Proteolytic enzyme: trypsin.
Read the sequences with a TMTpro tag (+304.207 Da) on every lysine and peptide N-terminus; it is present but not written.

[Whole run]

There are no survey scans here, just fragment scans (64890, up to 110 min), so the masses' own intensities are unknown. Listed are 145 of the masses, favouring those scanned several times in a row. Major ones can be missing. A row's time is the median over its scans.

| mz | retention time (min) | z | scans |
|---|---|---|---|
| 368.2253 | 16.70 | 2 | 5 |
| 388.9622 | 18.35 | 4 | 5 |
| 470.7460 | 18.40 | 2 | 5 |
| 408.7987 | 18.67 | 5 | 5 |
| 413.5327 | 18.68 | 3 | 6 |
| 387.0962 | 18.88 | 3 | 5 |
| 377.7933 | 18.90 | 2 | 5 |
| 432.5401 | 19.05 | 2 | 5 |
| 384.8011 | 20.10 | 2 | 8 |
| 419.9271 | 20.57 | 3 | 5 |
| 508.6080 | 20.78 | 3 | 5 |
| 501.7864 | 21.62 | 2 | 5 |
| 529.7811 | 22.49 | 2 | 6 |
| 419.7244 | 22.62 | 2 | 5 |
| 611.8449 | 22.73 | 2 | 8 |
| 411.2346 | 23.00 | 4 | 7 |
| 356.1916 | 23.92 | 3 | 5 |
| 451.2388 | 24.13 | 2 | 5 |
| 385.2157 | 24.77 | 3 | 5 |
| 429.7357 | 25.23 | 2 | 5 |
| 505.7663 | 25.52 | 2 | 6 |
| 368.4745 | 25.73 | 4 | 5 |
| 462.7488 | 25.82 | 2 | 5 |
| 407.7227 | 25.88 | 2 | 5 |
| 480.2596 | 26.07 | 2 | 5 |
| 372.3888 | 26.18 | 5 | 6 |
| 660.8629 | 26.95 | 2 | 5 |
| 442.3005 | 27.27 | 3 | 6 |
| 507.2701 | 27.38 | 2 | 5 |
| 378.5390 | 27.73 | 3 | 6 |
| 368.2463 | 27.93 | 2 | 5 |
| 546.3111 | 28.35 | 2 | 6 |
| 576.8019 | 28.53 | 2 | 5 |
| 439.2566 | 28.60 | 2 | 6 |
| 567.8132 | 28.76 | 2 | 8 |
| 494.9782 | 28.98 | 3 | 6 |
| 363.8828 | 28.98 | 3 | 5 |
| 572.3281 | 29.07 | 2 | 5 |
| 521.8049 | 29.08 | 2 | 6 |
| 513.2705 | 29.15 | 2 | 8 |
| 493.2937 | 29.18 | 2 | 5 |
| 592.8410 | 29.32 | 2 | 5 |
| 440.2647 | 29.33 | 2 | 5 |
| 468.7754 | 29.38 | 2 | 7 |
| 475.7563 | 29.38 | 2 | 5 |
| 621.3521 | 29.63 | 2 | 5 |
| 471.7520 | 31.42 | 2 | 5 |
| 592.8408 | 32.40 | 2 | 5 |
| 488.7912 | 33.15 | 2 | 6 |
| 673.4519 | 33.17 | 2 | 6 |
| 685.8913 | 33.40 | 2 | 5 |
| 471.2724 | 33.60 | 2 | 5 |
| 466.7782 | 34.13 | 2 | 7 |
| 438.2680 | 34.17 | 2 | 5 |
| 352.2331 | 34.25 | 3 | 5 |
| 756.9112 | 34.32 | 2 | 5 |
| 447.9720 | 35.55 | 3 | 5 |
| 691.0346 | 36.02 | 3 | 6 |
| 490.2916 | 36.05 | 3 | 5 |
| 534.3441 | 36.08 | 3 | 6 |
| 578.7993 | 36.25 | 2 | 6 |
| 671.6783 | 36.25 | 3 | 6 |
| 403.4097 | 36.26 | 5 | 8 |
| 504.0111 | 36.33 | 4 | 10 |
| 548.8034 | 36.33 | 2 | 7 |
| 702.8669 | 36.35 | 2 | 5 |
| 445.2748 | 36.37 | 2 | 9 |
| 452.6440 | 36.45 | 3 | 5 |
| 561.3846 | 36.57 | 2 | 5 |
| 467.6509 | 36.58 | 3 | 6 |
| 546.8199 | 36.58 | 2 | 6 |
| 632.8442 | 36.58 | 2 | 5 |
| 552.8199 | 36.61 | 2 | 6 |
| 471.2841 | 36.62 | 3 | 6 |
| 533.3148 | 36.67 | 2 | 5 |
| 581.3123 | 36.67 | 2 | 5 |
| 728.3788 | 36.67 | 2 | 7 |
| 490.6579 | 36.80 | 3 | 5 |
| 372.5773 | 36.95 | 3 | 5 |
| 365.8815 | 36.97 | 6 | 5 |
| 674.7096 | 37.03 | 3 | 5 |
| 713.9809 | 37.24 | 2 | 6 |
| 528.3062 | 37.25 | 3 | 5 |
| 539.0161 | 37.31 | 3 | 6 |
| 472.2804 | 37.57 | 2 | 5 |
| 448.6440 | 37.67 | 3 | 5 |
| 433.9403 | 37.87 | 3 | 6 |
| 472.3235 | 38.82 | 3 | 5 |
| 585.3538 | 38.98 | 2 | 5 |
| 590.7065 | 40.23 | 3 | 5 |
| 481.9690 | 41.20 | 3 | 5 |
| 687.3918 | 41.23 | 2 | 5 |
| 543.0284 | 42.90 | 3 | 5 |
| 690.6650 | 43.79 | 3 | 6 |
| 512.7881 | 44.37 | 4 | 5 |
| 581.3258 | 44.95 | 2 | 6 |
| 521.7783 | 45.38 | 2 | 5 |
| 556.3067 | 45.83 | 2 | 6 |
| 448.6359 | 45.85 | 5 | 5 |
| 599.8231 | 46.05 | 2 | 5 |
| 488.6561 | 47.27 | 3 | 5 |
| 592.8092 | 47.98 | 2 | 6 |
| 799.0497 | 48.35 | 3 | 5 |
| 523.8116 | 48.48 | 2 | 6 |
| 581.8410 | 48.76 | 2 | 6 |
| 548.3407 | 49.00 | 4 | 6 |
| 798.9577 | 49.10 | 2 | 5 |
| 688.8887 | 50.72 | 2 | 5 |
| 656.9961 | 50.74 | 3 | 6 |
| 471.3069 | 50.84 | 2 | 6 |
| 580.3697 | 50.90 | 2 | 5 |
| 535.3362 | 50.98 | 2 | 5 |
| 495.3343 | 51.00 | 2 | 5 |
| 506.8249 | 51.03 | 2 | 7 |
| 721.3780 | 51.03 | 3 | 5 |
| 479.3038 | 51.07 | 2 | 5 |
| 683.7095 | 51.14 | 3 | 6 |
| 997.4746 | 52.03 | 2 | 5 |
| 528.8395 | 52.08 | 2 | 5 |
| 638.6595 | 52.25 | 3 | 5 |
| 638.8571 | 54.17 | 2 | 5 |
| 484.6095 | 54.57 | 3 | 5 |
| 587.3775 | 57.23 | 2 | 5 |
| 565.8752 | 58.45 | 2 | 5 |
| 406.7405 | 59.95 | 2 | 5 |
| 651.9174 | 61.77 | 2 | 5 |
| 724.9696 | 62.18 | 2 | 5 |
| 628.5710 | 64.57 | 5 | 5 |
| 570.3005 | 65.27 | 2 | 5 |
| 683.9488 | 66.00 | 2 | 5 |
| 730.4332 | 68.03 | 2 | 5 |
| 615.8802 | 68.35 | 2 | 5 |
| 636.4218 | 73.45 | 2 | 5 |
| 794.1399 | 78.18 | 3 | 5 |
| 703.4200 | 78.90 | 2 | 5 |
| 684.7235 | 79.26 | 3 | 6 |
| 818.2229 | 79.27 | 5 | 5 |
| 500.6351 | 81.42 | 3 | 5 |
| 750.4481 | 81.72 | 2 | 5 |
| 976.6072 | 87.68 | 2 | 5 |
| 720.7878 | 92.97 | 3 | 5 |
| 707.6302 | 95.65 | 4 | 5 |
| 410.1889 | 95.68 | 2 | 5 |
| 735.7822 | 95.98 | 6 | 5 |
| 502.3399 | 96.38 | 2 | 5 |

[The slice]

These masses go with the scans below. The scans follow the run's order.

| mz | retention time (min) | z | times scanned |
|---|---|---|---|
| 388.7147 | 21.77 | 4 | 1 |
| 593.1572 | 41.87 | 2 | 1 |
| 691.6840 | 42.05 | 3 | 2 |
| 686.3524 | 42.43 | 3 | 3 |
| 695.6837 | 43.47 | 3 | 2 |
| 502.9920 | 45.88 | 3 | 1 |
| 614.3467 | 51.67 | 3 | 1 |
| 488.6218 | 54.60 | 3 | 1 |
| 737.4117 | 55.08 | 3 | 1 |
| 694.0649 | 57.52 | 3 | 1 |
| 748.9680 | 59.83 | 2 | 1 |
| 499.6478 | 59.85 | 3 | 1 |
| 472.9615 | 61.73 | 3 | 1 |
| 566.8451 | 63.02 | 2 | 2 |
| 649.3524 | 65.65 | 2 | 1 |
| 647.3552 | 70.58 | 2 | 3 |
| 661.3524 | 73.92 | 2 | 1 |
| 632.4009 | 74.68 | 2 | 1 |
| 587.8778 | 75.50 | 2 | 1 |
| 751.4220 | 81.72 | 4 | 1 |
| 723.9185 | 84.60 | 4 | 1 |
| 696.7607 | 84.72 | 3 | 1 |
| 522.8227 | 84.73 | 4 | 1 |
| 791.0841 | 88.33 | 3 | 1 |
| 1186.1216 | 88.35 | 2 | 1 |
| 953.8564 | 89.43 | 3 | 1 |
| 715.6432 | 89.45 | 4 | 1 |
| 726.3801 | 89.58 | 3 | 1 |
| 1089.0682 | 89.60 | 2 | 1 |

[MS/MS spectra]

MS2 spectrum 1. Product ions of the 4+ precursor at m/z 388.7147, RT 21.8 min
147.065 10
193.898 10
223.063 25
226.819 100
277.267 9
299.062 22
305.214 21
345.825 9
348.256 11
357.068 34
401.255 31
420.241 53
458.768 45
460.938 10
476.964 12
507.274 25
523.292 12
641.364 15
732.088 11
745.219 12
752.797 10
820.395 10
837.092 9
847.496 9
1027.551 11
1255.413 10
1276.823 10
Shortlist:
- DSEDGKHR, probability 0.90
Ions assigned:
- 401.255: y4²⁺
- 458.768: y5²⁺
- 523.292: y6²⁺
- 420.241: b1
- 507.274: b2
- 305.214: tag ion

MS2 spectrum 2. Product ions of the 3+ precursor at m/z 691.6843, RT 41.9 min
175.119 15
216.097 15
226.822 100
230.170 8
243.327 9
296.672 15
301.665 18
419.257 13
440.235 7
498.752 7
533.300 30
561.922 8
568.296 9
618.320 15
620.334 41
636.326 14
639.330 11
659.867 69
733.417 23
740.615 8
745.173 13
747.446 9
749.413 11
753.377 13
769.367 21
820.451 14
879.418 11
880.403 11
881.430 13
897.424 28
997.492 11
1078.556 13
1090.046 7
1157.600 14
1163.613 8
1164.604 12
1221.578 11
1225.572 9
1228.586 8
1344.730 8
Shortlist: no peptide assigned

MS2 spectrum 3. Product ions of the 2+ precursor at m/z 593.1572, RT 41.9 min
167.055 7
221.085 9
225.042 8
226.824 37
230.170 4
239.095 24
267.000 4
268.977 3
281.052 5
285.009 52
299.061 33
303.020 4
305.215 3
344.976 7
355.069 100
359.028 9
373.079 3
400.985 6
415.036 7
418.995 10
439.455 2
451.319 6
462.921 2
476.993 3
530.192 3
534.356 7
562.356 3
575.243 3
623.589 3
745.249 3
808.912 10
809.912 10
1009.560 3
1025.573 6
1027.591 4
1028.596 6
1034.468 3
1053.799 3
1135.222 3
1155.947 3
Shortlist: no peptide assigned

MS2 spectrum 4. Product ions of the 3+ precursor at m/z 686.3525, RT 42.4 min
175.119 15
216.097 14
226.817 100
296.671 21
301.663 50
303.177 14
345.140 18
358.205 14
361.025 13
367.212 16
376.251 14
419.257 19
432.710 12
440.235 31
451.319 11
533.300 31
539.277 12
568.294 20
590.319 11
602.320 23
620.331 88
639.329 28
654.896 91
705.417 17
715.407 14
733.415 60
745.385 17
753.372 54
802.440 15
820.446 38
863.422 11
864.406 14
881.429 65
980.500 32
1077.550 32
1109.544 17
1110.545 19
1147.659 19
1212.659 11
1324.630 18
Shortlist:
- NNSLSQEVQNAQHQR, probability 0.99
Ions assigned:
- 175.119: y1
- 303.177: y2
- 440.235: y3
- 568.294: y4
- 639.329: y5
- 753.372: y6
- 881.429: y7
- 980.500: y8
- 1109.544: y9
- 1324.630: y11
- 419.257: b1
- 533.300: b2
- 620.331: b3
- 733.415: b4
- 820.446: b5
- 1077.550: b7
- 864.406: y7-NH3
- 432.710: y7-NH3²⁺
- 602.320: b3-H2O
- 715.407: b4-H2O
- 802.440: b5-H2O
- 705.417: a4
- 216.097: internal SQ
- 345.140: internal SQE
- 1110.545: y9 isotope

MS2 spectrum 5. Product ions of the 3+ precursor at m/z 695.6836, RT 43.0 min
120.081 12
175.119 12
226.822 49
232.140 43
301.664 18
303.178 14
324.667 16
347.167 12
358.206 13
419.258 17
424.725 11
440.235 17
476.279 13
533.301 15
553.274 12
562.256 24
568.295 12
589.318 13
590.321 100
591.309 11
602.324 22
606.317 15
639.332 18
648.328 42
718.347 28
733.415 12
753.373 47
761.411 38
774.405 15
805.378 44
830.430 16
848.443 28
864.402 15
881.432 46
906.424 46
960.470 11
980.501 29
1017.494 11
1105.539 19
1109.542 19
Against scan 4, this peptide measures about 27.99 Da heavier. Recurring here: that scan's y2, y3, y4, y5, y6, y7, y8 and y9. Moved by the same mass: that scan's b3 to 648.328, b4 to 761.411, b5 to 848.443, b7 to 1105.539.
Shortlist:
- NNS[Formyl]LSQEVQNAQHQR, probability 0.90
Ions assigned:
- 175.119: y1
- 303.178: y2
- 440.235: y3
- 568.295: y4
- 639.332: y5
- 753.373: y6
- 881.432: y7
- 980.501: y8
- 1109.542: y9
- 419.258: b1
- 533.301: b2
- 648.328: b3
- 761.411: b4
- 848.443: b5
- 1105.539: b7
- 864.402: y7-NH3
- 830.430: b5-H2O
- 733.415: a4

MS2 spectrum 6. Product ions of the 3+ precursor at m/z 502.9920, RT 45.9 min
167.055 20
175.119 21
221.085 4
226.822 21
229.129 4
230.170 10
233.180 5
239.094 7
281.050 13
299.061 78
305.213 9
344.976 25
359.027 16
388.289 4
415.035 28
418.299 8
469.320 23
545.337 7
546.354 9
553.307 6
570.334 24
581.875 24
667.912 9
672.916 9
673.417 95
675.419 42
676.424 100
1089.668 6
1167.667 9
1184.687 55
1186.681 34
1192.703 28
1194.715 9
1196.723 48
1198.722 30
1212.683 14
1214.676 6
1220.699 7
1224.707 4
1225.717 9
Shortlist:
- LSKPGAVAR, probability 0.99
Ions assigned:
- 175.119: y1
- 570.334: y6
- 1089.668: y8
- 545.337: y8²⁺
- 418.299: b1
- 469.320: b3²⁺
- 546.354: b5²⁺
- 581.875: b6²⁺
- 229.129: y2-NH3
- 553.307: y6-NH3
- 305.213: tag ion

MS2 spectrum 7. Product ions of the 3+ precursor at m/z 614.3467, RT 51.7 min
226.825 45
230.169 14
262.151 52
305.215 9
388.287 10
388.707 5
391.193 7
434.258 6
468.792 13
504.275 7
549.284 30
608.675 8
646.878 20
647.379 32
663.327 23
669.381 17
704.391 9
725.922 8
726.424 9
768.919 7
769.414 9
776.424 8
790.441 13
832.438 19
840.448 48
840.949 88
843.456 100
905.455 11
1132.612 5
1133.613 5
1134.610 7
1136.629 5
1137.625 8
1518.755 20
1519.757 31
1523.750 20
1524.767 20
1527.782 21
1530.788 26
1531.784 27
Shortlist:
- EDNLEKLESR, probability 0.99
Ions assigned:
- 262.151: y2
- 391.193: y3
- 504.275: y4
- 468.792: y5²⁺
- 646.878: y8²⁺
- 704.391: y9²⁺
- 434.258: b1
- 549.284: b2
- 663.327: b3
- 905.455: b5
- 669.381: b6²⁺
- 725.922: b7²⁺
- 790.441: b8²⁺
- 608.675: parent-NH3³⁺
- 305.215: tag ion
- 647.379: y8²⁺ isotope
- 726.424: b7²⁺ isotope

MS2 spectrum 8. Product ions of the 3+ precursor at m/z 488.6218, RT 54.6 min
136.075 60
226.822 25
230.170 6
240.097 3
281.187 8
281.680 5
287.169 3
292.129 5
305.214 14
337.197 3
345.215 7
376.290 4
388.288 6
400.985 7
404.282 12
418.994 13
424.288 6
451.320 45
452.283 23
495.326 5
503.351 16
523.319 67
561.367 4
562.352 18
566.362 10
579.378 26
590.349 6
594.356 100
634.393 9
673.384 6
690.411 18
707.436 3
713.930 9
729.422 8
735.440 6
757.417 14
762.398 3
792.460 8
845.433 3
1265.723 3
Shortlist:
- FAAYQQK, probability 0.99
Ions assigned:
- 451.320: y1
- 579.378: y2
- 707.436: y3
- 452.283: b1
- 523.319: b2
- 594.356: b3
- 757.417: b4
- 561.367: y2-H2O
- 562.352: y2-NH3
- 281.680: y2-NH3²⁺
- 690.411: y3-NH3
- 424.288: a1
- 495.326: a2
- 566.362: a3
- 729.422: a4
- 292.129: internal YQ
- 136.075: Imm-Y
- 305.214: tag ion

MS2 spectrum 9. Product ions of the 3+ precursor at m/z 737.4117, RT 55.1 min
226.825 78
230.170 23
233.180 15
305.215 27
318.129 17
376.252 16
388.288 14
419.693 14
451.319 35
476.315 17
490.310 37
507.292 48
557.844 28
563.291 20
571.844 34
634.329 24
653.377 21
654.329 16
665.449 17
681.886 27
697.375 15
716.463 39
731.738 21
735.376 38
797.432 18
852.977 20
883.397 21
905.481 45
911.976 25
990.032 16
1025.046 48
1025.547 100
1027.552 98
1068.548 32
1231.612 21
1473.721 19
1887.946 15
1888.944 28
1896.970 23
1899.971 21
Shortlist:
- KNQYYGITAGPAYR, probability 0.99
Ions assigned:
- 563.291: y5
- 634.329: y6
- 735.376: y7
- 905.481: y9
- 1068.548: y10
- 1231.612: y11
- 1473.721: y13
- 490.310: b3²⁺
- 571.844: b4²⁺
- 653.377: b5²⁺
- 681.886: b6²⁺
- 852.977: b10²⁺
- 731.738: parent-NH3³⁺
- 305.215: tag ion

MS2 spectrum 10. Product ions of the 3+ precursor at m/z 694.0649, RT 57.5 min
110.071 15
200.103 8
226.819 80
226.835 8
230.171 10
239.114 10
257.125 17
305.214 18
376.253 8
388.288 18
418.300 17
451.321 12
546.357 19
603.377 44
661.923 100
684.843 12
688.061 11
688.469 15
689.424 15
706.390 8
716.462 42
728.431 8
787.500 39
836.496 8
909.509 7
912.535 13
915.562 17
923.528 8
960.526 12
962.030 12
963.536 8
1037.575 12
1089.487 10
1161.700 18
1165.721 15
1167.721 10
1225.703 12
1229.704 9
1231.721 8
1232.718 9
Shortlist:
- LQGIAQQNSFKHT, probability 0.99
Ions assigned:
- 257.125: y2
- 689.424: y3
- 836.496: y4
- 923.528: y5
- 1037.575: y6
- 418.300: b1
- 546.357: b2
- 603.377: b3
- 716.462: b4
- 787.500: b5
- 915.562: b6
- 912.535: b11²⁺
- 239.114: y2-H2O
- 688.469: a4
- 688.061: parent-H2O³⁺
- 110.071: Imm-H
- 305.214: tag ion

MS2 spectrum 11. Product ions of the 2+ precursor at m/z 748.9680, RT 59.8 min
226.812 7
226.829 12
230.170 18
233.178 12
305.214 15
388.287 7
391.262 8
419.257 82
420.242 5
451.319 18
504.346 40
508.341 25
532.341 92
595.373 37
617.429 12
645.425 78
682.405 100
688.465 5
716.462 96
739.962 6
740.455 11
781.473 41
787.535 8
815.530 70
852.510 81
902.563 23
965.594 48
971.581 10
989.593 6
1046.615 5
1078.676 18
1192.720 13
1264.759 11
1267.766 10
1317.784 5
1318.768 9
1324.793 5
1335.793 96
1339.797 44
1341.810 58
Shortlist:
- NIIAVSSGK, probability 0.99
Ions assigned:
- 451.319: y1
- 508.341: y2
- 595.373: y3
- 682.405: y4
- 781.473: y5
- 852.510: y6
- 965.594: y7
- 1078.676: y8
- 419.257: b1
- 532.341: b2
- 645.425: b3
- 716.462: b4
- 815.530: b5
- 902.563: b6
- 989.593: b7
- 1046.615: b8
- 971.581: b7-H2O
- 391.262: a1
- 504.346: a2
- 617.429: a3
- 688.465: a4
- 787.535: a5
- 739.962: parent-H2O²⁺
- 740.455: parent-NH3²⁺
- 305.214: tag ion

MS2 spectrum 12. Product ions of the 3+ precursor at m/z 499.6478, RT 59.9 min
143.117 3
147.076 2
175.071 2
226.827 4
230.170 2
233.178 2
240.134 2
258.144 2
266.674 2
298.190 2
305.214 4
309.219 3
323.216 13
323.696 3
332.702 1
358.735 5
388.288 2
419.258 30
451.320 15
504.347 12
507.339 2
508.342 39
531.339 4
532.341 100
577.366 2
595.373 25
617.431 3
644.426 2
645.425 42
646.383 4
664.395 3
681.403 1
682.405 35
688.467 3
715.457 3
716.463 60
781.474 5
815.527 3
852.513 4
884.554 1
Same neutral mass as scan 11, at another charge and at about the same time. Recurring here: scan 11's b4, b5, y1, y2, y3, y4, y5 and y6.
Shortlist:
- NIIAVSSGK, probability 0.99
Ions assigned:
- 451.320: y1
- 508.342: y2
- 595.373: y3
- 298.190: y3²⁺
- 682.405: y4
- 781.474: y5
- 852.513: y6
- 419.258: b1
- 532.341: b2
- 645.425: b3
- 716.463: b4
- 815.527: b5
- 577.366: y3-H2O
- 664.395: y4-H2O
- 332.702: y4-H2O²⁺
- 884.554: b6-H2O
- 504.347: a2
- 617.431: a3
- 688.467: a4
- 147.076: internal SS-CO
- 175.071: internal SS
- 240.134: internal AVS-H2O
- 258.144: internal AVS
- 305.214: tag ion

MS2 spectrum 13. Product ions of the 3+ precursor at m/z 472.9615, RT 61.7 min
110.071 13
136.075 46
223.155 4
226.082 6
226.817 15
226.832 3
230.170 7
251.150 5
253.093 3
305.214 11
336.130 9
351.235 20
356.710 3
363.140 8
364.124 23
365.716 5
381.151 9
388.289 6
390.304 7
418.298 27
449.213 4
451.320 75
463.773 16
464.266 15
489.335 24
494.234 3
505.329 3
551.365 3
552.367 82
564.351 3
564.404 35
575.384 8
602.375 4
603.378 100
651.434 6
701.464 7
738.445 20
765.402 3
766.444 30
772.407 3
Shortlist:
- IANYVTK, probability 0.99
Ions assigned:
- 451.320: y1
- 552.367: y2
- 651.434: y3
- 418.298: b1
- 489.335: b2
- 603.378: b3
- 766.444: b4
- 390.304: a1
- 575.384: a3
- 738.445: a4
- 136.075: Imm-Y
- 305.214: tag ion

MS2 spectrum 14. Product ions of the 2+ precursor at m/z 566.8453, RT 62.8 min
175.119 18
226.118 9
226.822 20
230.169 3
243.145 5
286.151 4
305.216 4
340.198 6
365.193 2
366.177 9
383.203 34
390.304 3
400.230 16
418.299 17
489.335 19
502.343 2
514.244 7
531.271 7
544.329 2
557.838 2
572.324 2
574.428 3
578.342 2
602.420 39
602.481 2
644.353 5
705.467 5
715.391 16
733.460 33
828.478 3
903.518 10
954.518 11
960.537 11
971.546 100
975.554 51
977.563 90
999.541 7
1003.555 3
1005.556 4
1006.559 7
Shortlist:
- LALMPQR, probability 0.99
Ions assigned:
- 175.119: y1
- 400.230: y3
- 531.271: y4
- 644.353: y5
- 715.391: y6
- 418.299: b1
- 489.335: b2
- 602.420: b3
- 733.460: b4
- 286.151: y2-NH3
- 383.203: y3-NH3
- 514.244: y4-NH3
- 390.304: a1
- 574.428: a3
- 705.467: a4
- 557.838: parent-H2O²⁺
- 305.216: tag ion

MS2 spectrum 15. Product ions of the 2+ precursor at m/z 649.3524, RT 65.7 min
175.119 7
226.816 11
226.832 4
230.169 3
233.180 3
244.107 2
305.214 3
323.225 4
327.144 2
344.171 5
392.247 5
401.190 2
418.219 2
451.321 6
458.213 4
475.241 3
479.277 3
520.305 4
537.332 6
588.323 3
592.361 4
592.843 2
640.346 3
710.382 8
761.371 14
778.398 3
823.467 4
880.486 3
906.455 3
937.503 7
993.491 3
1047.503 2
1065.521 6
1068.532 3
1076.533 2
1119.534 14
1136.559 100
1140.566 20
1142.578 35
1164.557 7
Shortlist:
- SQW[Trp->Kynurenin]LGGWR, probability 0.90
Ions assigned:
- 175.119: y1
- 418.219: y3
- 475.241: y4
- 588.323: y5
- 778.398: y6
- 906.455: y7
- 392.247: b1
- 520.305: b2
- 710.382: b3
- 823.467: b4
- 880.486: b5
- 937.503: b6
- 344.171: y2-NH3
- 401.190: y3-NH3
- 458.213: y4-NH3
- 761.371: y6-NH3
- 640.346: parent-H2O²⁺
- 305.214: tag ion

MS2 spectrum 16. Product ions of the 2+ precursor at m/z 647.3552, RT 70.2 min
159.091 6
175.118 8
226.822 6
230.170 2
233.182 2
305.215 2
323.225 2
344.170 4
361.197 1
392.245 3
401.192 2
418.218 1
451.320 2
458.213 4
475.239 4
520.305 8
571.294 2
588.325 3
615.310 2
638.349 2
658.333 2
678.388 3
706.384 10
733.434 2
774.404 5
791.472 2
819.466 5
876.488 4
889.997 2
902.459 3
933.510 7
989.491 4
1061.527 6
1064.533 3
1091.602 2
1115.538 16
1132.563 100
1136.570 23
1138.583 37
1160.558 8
Relative to scan 15, the neutral mass is about 3.99 Da lighter. Shared peaks include scan 15's b1, b2, y1, y3, y4 and y5. Shifted by that mass: scan 15's b3 to 706.384, b4 to 819.466, b5 to 876.488, b6 to 933.510, y6 to 774.404.
Shortlist:
- SQWLGGWR, probability 0.99
Ions assigned:
- 175.118: y1
- 361.197: y2
- 418.218: y3
- 475.239: y4
- 588.325: y5
- 774.404: y6
- 902.459: y7
- 392.245: b1
- 520.305: b2
- 706.384: b3
- 819.466: b4
- 876.488: b5
- 933.510: b6
- 344.170: y2-NH3
- 401.192: y3-NH3
- 458.213: y4-NH3
- 571.294: y5-NH3
- 678.388: a3
- 791.472: a4
- 638.349: parent-H2O²⁺
- 159.091: Imm-W
- 305.215: tag ion

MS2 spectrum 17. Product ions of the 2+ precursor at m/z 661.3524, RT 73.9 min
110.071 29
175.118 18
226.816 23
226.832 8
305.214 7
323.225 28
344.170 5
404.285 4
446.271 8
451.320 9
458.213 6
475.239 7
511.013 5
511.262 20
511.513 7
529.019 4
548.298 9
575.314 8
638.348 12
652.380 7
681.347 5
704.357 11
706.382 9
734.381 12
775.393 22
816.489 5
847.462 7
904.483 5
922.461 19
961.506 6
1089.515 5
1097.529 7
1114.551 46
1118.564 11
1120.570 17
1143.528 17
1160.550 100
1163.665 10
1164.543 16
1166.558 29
Shortlist:
- S[Formyl]QWLGGWR, probability 0.40
- other, probability 0.60
Ions assigned:
- 175.118: y1
- 475.239: y4
- 548.298: b2
- 734.381: b3
- 847.462: b4
- 904.483: b5
- 961.506: b6
- 344.170: y2-NH3
- 458.213: y4-NH3
- 706.382: a3
- 305.214: tag ion

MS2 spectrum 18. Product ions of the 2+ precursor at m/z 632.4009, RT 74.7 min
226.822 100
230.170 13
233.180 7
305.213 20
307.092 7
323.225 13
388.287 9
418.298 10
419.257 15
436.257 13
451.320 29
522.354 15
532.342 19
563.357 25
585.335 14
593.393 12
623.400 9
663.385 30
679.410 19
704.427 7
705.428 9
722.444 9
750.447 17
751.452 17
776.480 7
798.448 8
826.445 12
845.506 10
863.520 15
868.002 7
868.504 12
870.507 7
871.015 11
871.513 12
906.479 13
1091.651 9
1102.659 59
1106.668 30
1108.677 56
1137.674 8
Shortlist:
- SVTALSILR, probability 0.90
Ions assigned:
- 776.480: b5
- 863.520: b6
- 845.506: b6-H2O
- 623.400: parent-H2O²⁺
- 305.213: tag ion

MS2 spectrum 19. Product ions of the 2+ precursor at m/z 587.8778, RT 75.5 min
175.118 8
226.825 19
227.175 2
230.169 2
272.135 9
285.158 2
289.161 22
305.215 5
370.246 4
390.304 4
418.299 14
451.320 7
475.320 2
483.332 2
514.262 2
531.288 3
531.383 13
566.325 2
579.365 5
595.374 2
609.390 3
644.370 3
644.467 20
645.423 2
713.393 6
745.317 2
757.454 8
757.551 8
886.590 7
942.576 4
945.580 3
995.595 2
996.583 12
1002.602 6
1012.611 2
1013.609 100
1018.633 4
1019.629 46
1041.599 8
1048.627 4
Shortlist:
- LLILENR, probability 0.95
Ions assigned:
- 175.118: y1
- 289.161: y2
- 531.288: y4
- 644.370: y5
- 757.454: y6
- 418.299: b1
- 531.383: b2
- 644.467: b3
- 757.551: b4
- 886.590: b5
- 272.135: y2-NH3
- 514.262: y4-NH3
- 390.304: a1
- 579.365: parent-NH3²⁺
- 305.215: tag ion

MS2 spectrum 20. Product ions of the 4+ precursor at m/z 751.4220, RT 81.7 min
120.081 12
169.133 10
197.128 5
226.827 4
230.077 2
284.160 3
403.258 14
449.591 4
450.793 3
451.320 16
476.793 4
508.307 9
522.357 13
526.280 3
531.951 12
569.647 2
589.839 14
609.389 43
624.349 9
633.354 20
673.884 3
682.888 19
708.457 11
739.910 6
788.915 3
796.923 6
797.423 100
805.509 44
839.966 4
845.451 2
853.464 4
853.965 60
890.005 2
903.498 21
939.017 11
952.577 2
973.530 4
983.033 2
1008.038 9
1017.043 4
Shortlist:
- YKDYSVNDLVASSFPVSAK, probability 0.99
Ions assigned:
- 451.320: y1
- 522.357: y2
- 609.389: y3
- 708.457: y4
- 805.509: y5
- 403.258: y5²⁺
- 952.577: y6
- 476.793: y6²⁺
- 450.793: b2²⁺
- 508.307: b3²⁺
- 589.839: b4²⁺
- 633.354: b5²⁺
- 682.888: b6²⁺
- 739.910: b7²⁺
- 797.423: b8²⁺
- 853.965: b9²⁺
- 903.498: b10²⁺
- 939.017: b11²⁺
- 624.349: b5-H2O²⁺
- 673.884: b6-H2O²⁺
- 788.915: b8-NH3²⁺
- 845.451: b9-NH3²⁺
- 973.530: b12-H2O²⁺
- 1017.043: b13-H2O²⁺
- 169.133: internal PV-CO
- 197.128: internal PV
- 230.077: internal ND
- 284.160: internal PVS
- 120.081: Imm-F

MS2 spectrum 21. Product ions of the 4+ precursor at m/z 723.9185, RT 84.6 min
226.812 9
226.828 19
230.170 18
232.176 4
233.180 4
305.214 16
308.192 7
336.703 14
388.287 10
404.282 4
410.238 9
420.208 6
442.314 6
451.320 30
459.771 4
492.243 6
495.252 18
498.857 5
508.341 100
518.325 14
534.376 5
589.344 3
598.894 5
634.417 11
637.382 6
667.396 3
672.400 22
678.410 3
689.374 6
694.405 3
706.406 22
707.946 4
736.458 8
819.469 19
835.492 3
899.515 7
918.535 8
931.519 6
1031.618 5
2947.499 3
Shortlist:
- VNPGFVLGADM[Oxidation]GFAEAIKK, probability 0.99
Ions assigned:
- 451.320: y1
- 442.314: y2²⁺
- 498.857: y3²⁺
- 534.376: y4²⁺
- 598.894: y5²⁺
- 634.417: y6²⁺
- 707.946: y7²⁺
- 736.458: y8²⁺
- 931.519: y12²⁺
- 404.282: b1
- 518.325: b2
- 672.400: b4
- 819.469: b5
- 918.535: b6
- 1031.618: b7
- 899.515: y12-CH4SO²⁺
- 305.214: tag ion

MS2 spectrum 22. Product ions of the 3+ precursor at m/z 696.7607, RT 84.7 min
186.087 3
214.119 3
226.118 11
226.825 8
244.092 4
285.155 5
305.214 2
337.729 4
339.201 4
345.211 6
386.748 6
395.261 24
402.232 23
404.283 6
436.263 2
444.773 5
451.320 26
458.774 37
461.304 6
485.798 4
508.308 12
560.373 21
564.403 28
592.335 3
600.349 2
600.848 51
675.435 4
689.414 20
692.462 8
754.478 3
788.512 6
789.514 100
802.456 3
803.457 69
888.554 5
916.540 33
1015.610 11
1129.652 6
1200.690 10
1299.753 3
Shortlist:
- VGVENLVNAVPQLK, probability 0.99
Ions assigned:
- 451.320: y1
- 564.403: y2
- 692.462: y3
- 789.514: y4
- 395.261: y4²⁺
- 404.283: b1
- 461.304: b2
- 560.373: b3
- 689.414: b4
- 803.457: b5
- 916.540: b6
- 1015.610: b7
- 1129.652: b8
- 1200.690: b9
- 1299.753: b10
- 675.435: y3-NH3
- 386.748: y4-NH3²⁺
- 186.087: internal NA
- 214.119: internal VN
- 226.118: internal PQ
- 244.092: internal EN
- 285.155: internal VNA
- 339.201: internal PQL
- 305.214: tag ion

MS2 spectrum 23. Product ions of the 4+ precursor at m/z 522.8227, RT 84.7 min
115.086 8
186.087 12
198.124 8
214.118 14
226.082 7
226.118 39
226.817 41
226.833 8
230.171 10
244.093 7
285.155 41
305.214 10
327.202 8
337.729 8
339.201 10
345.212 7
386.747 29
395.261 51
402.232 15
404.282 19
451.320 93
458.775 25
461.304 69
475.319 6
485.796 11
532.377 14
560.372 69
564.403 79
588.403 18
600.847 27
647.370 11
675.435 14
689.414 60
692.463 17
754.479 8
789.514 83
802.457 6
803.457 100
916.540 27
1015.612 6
The same neutral mass as scan 22, in a different charge state and at about the same time. Recurring here: that scan's b5, b6, b7, y1, y2, y3, y4 and y4²⁺.
Shortlist:
- VGVENLVNAVPQLK, probability 0.99
Ions assigned:
- 451.320: y1
- 564.403: y2
- 692.463: y3
- 789.514: y4
- 395.261: y4²⁺
- 404.282: b1
- 461.304: b2
- 560.372: b3
- 689.414: b4
- 803.457: b5
- 916.540: b6
- 1015.612: b7
- 675.435: y3-NH3
- 386.747: y4-NH3²⁺
- 532.377: a3
- 186.087: internal NA
- 198.124: internal PQ-CO
- 214.118: internal VN
- 226.082: internal EN-H2O
- 226.118: internal PQ
- 244.093: internal EN
- 285.155: internal VNA
- 327.202: internal NLV
- 339.201: internal PQL
- 305.214: tag ion

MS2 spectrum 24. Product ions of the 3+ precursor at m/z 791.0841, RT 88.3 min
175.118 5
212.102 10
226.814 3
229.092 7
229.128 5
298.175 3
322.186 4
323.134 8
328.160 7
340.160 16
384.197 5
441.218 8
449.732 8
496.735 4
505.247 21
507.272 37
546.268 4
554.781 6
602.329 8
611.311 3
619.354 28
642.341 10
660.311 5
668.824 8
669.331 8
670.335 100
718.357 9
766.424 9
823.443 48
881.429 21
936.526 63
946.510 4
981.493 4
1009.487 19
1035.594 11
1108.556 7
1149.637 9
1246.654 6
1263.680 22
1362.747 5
Shortlist:
- SDYPNQVNNVLGFPSIFR, probability 0.99
Ions assigned:
- 175.118: y1
- 322.186: y2
- 619.354: y5
- 766.424: y6
- 823.443: y7
- 936.526: y8
- 1035.594: y9
- 1149.637: y10
- 1263.680: y11
- 1362.747: y12
- 507.272: b2
- 670.335: b3
- 881.429: b5
- 1009.487: b6
- 1108.556: b7
- 602.329: y5-NH3
- 1246.654: y11-NH3
- 981.493: y17-H2O²⁺
- 642.341: a3
- 212.102: internal PN
- 229.092: internal NN
- 298.175: internal PSI
- 328.160: internal VNN
- 340.160: internal PNQ

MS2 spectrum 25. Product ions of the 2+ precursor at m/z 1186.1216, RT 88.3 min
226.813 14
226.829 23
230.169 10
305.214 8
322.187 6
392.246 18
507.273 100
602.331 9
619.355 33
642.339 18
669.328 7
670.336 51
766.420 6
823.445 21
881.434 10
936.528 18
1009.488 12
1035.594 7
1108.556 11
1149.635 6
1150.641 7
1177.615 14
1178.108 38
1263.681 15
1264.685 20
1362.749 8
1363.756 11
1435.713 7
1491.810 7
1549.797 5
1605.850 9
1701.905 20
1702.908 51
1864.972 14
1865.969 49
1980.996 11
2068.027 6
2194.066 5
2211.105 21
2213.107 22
Same neutral mass as scan 24, at another charge and at about the same time. Recurring here: scan 24's y5, y6, y7, y8, y9, y10, y11 and y12.
Shortlist:
- SDYPNQVNNVLGFPSIFR, probability 0.99
Ions assigned:
- 322.187: y2
- 619.355: y5
- 766.420: y6
- 823.445: y7
- 936.528: y8
- 1035.594: y9
- 1149.635: y10
- 1263.681: y11
- 1362.749: y12
- 1701.905: y15
- 1864.972: y16
- 392.246: b1
- 507.273: b2
- 670.336: b3
- 881.434: b5
- 1009.488: b6
- 1108.556: b7
- 1435.713: b10
- 602.331: y5-NH3
- 642.339: a3
- 1177.615: parent-NH3²⁺
- 305.214: tag ion
- 1150.641: y10 isotope
- 1178.108: parent-NH3²⁺ isotope
- 1264.685: y11 isotope
- 1363.756: y12 isotope

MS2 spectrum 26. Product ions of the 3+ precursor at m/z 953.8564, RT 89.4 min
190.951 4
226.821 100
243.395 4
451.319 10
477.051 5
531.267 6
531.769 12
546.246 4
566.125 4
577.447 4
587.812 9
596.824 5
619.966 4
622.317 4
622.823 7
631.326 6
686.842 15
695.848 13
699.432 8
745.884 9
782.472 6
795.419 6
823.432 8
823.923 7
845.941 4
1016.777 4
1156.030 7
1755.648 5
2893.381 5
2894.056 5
Shortlist:
- YHQNVDLSEVVGLAALM[Oxidation]TFK, probability 0.90
Ions assigned:
- 451.319: y1
- 699.432: y3
- 531.267: b6²⁺
- 587.812: b7²⁺
- 631.326: b8²⁺
- 695.848: b9²⁺
- 823.432: b12²⁺
- 782.472: y4-CH4SO
- 622.317: b8-H2O²⁺
- 686.842: b9-H2O²⁺
- 622.823: b8-H2O²⁺ isotope

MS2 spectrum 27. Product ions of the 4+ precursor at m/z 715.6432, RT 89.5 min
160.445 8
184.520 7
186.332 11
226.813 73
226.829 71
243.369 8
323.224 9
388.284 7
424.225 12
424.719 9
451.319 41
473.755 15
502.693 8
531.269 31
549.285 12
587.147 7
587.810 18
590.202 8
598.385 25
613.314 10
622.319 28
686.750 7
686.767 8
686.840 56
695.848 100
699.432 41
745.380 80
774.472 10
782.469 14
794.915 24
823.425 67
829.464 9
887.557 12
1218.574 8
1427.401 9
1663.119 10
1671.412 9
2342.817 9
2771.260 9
The same neutral mass as scan 26, at another charge and at about the same time. The peaks in common include that scan's b6²⁺, b7²⁺, b9²⁺, b12²⁺, y1 and y3.
Shortlist:
- YHQNVDLSEVVGLAALM[Oxidation]TFK, probability 0.99
Ions assigned:
- 451.319: y1
- 598.385: y2
- 699.432: y3
- 424.225: b4²⁺
- 473.755: b5²⁺
- 531.269: b6²⁺
- 587.810: b7²⁺
- 695.848: b9²⁺
- 745.380: b10²⁺
- 794.915: b11²⁺
- 823.425: b12²⁺
- 782.469: y4-CH4SO
- 622.319: b8-H2O²⁺
- 686.840: b9-H2O²⁺

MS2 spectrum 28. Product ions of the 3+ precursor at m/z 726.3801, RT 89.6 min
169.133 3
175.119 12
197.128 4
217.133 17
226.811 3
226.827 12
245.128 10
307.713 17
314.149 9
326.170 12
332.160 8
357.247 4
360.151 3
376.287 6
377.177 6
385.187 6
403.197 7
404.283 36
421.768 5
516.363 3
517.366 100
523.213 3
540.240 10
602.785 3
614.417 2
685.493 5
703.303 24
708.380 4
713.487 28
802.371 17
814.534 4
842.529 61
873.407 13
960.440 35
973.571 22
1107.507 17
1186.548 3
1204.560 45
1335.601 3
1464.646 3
Shortlist:
- VLPVEMPFSAVYYSDR, probability 0.99
Ions assigned:
- 175.119: y1
- 377.177: y3
- 540.240: y4
- 703.303: y5
- 802.371: y6
- 873.407: y7
- 960.440: y8
- 1107.507: y9
- 1204.560: y10
- 602.785: y10²⁺
- 1335.601: y11
- 1464.646: y12
- 404.283: b1
- 517.366: b2
- 614.417: b3
- 713.487: b4
- 842.529: b5
- 973.571: b6
- 360.151: y3-NH3
- 523.213: y4-NH3
- 1186.548: y10-H2O
- 376.287: a1
- 685.493: a4
- 814.534: a5
- 169.133: internal PV-CO
- 197.128: internal PV
- 217.133: internal PF-CO
- 245.128: internal PF
- 314.149: internal PFS-H2O
- 326.170: internal PVE
- 332.160: internal PFS
- 403.197: internal PFSA

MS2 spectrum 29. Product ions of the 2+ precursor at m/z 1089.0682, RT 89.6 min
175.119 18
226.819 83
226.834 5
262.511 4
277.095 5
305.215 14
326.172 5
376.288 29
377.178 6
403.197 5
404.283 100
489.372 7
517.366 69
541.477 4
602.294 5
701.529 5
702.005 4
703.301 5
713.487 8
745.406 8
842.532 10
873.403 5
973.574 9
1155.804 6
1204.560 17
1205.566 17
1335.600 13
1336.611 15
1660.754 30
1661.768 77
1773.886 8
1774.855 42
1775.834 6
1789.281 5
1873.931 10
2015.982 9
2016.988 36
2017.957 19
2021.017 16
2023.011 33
The same neutral mass as scan 28, at another charge and at about the same time. Shared peaks include scan 28's b5, b6, y1, y3, y5, y7, y10 and y11.
Shortlist:
- VLPVEMPFSAVYYSDR, probability 0.99
Ions assigned:
- 175.119: y1
- 377.178: y3
- 703.301: y5
- 873.403: y7
- 1204.560: y10
- 1335.600: y11
- 1660.754: y14
- 404.283: b1
- 517.366: b2
- 713.487: b4
- 842.532: b5
- 973.574: b6
- 376.288: a1
- 489.372: a2
- 326.172: internal PVE
- 403.197: internal PFSA
- 305.215: tag ion
- 1205.566: y10 isotope
- 1336.611: y11 isotope

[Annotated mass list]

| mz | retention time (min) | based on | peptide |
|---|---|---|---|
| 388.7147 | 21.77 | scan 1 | DSEDGKHR |
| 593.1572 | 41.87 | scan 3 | no label |
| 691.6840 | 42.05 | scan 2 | no label |
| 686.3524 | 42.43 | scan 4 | NNSLSQEVQNAQHQR |
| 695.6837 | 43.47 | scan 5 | NNS[Formyl]LSQEVQNAQHQR |
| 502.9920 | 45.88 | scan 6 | LSKPGAVAR |
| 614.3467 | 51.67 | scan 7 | EDNLEKLESR |
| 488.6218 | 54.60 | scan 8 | FAAYQQK |
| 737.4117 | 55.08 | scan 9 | KNQYYGITAGPAYR |
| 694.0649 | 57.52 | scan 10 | LQGIAQQNSFKHT |
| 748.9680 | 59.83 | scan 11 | NIIAVSSGK |
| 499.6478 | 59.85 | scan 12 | NIIAVSSGK |
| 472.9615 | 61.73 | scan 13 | IANYVTK |
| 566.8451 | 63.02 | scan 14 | LALMPQR |
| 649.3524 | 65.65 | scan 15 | SQW[Trp->Kynurenin]LGGWR |
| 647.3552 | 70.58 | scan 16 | SQWLGGWR |
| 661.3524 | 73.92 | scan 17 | S[Formyl]QWLGGWR (only a guess) |
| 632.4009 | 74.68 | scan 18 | SVTALSILR |
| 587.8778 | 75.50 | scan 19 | LLILENR |
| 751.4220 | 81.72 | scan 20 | YKDYSVNDLVASSFPVSAK |
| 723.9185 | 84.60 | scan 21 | VNPGFVLGADM[Oxidation]GFAEAIKK |
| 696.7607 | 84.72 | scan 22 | VGVENLVNAVPQLK |
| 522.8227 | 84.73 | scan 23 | VGVENLVNAVPQLK |
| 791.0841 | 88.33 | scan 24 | SDYPNQVNNVLGFPSIFR |
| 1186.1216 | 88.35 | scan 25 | SDYPNQVNNVLGFPSIFR |
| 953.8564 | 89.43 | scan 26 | YHQNVDLSEVVGLAALM[Oxidation]TFK |
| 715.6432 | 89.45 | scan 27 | YHQNVDLSEVVGLAALM[Oxidation]TFK |
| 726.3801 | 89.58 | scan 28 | VLPVEMPFSAVYYSDR |
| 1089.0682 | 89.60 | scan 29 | VLPVEMPFSAVYYSDR |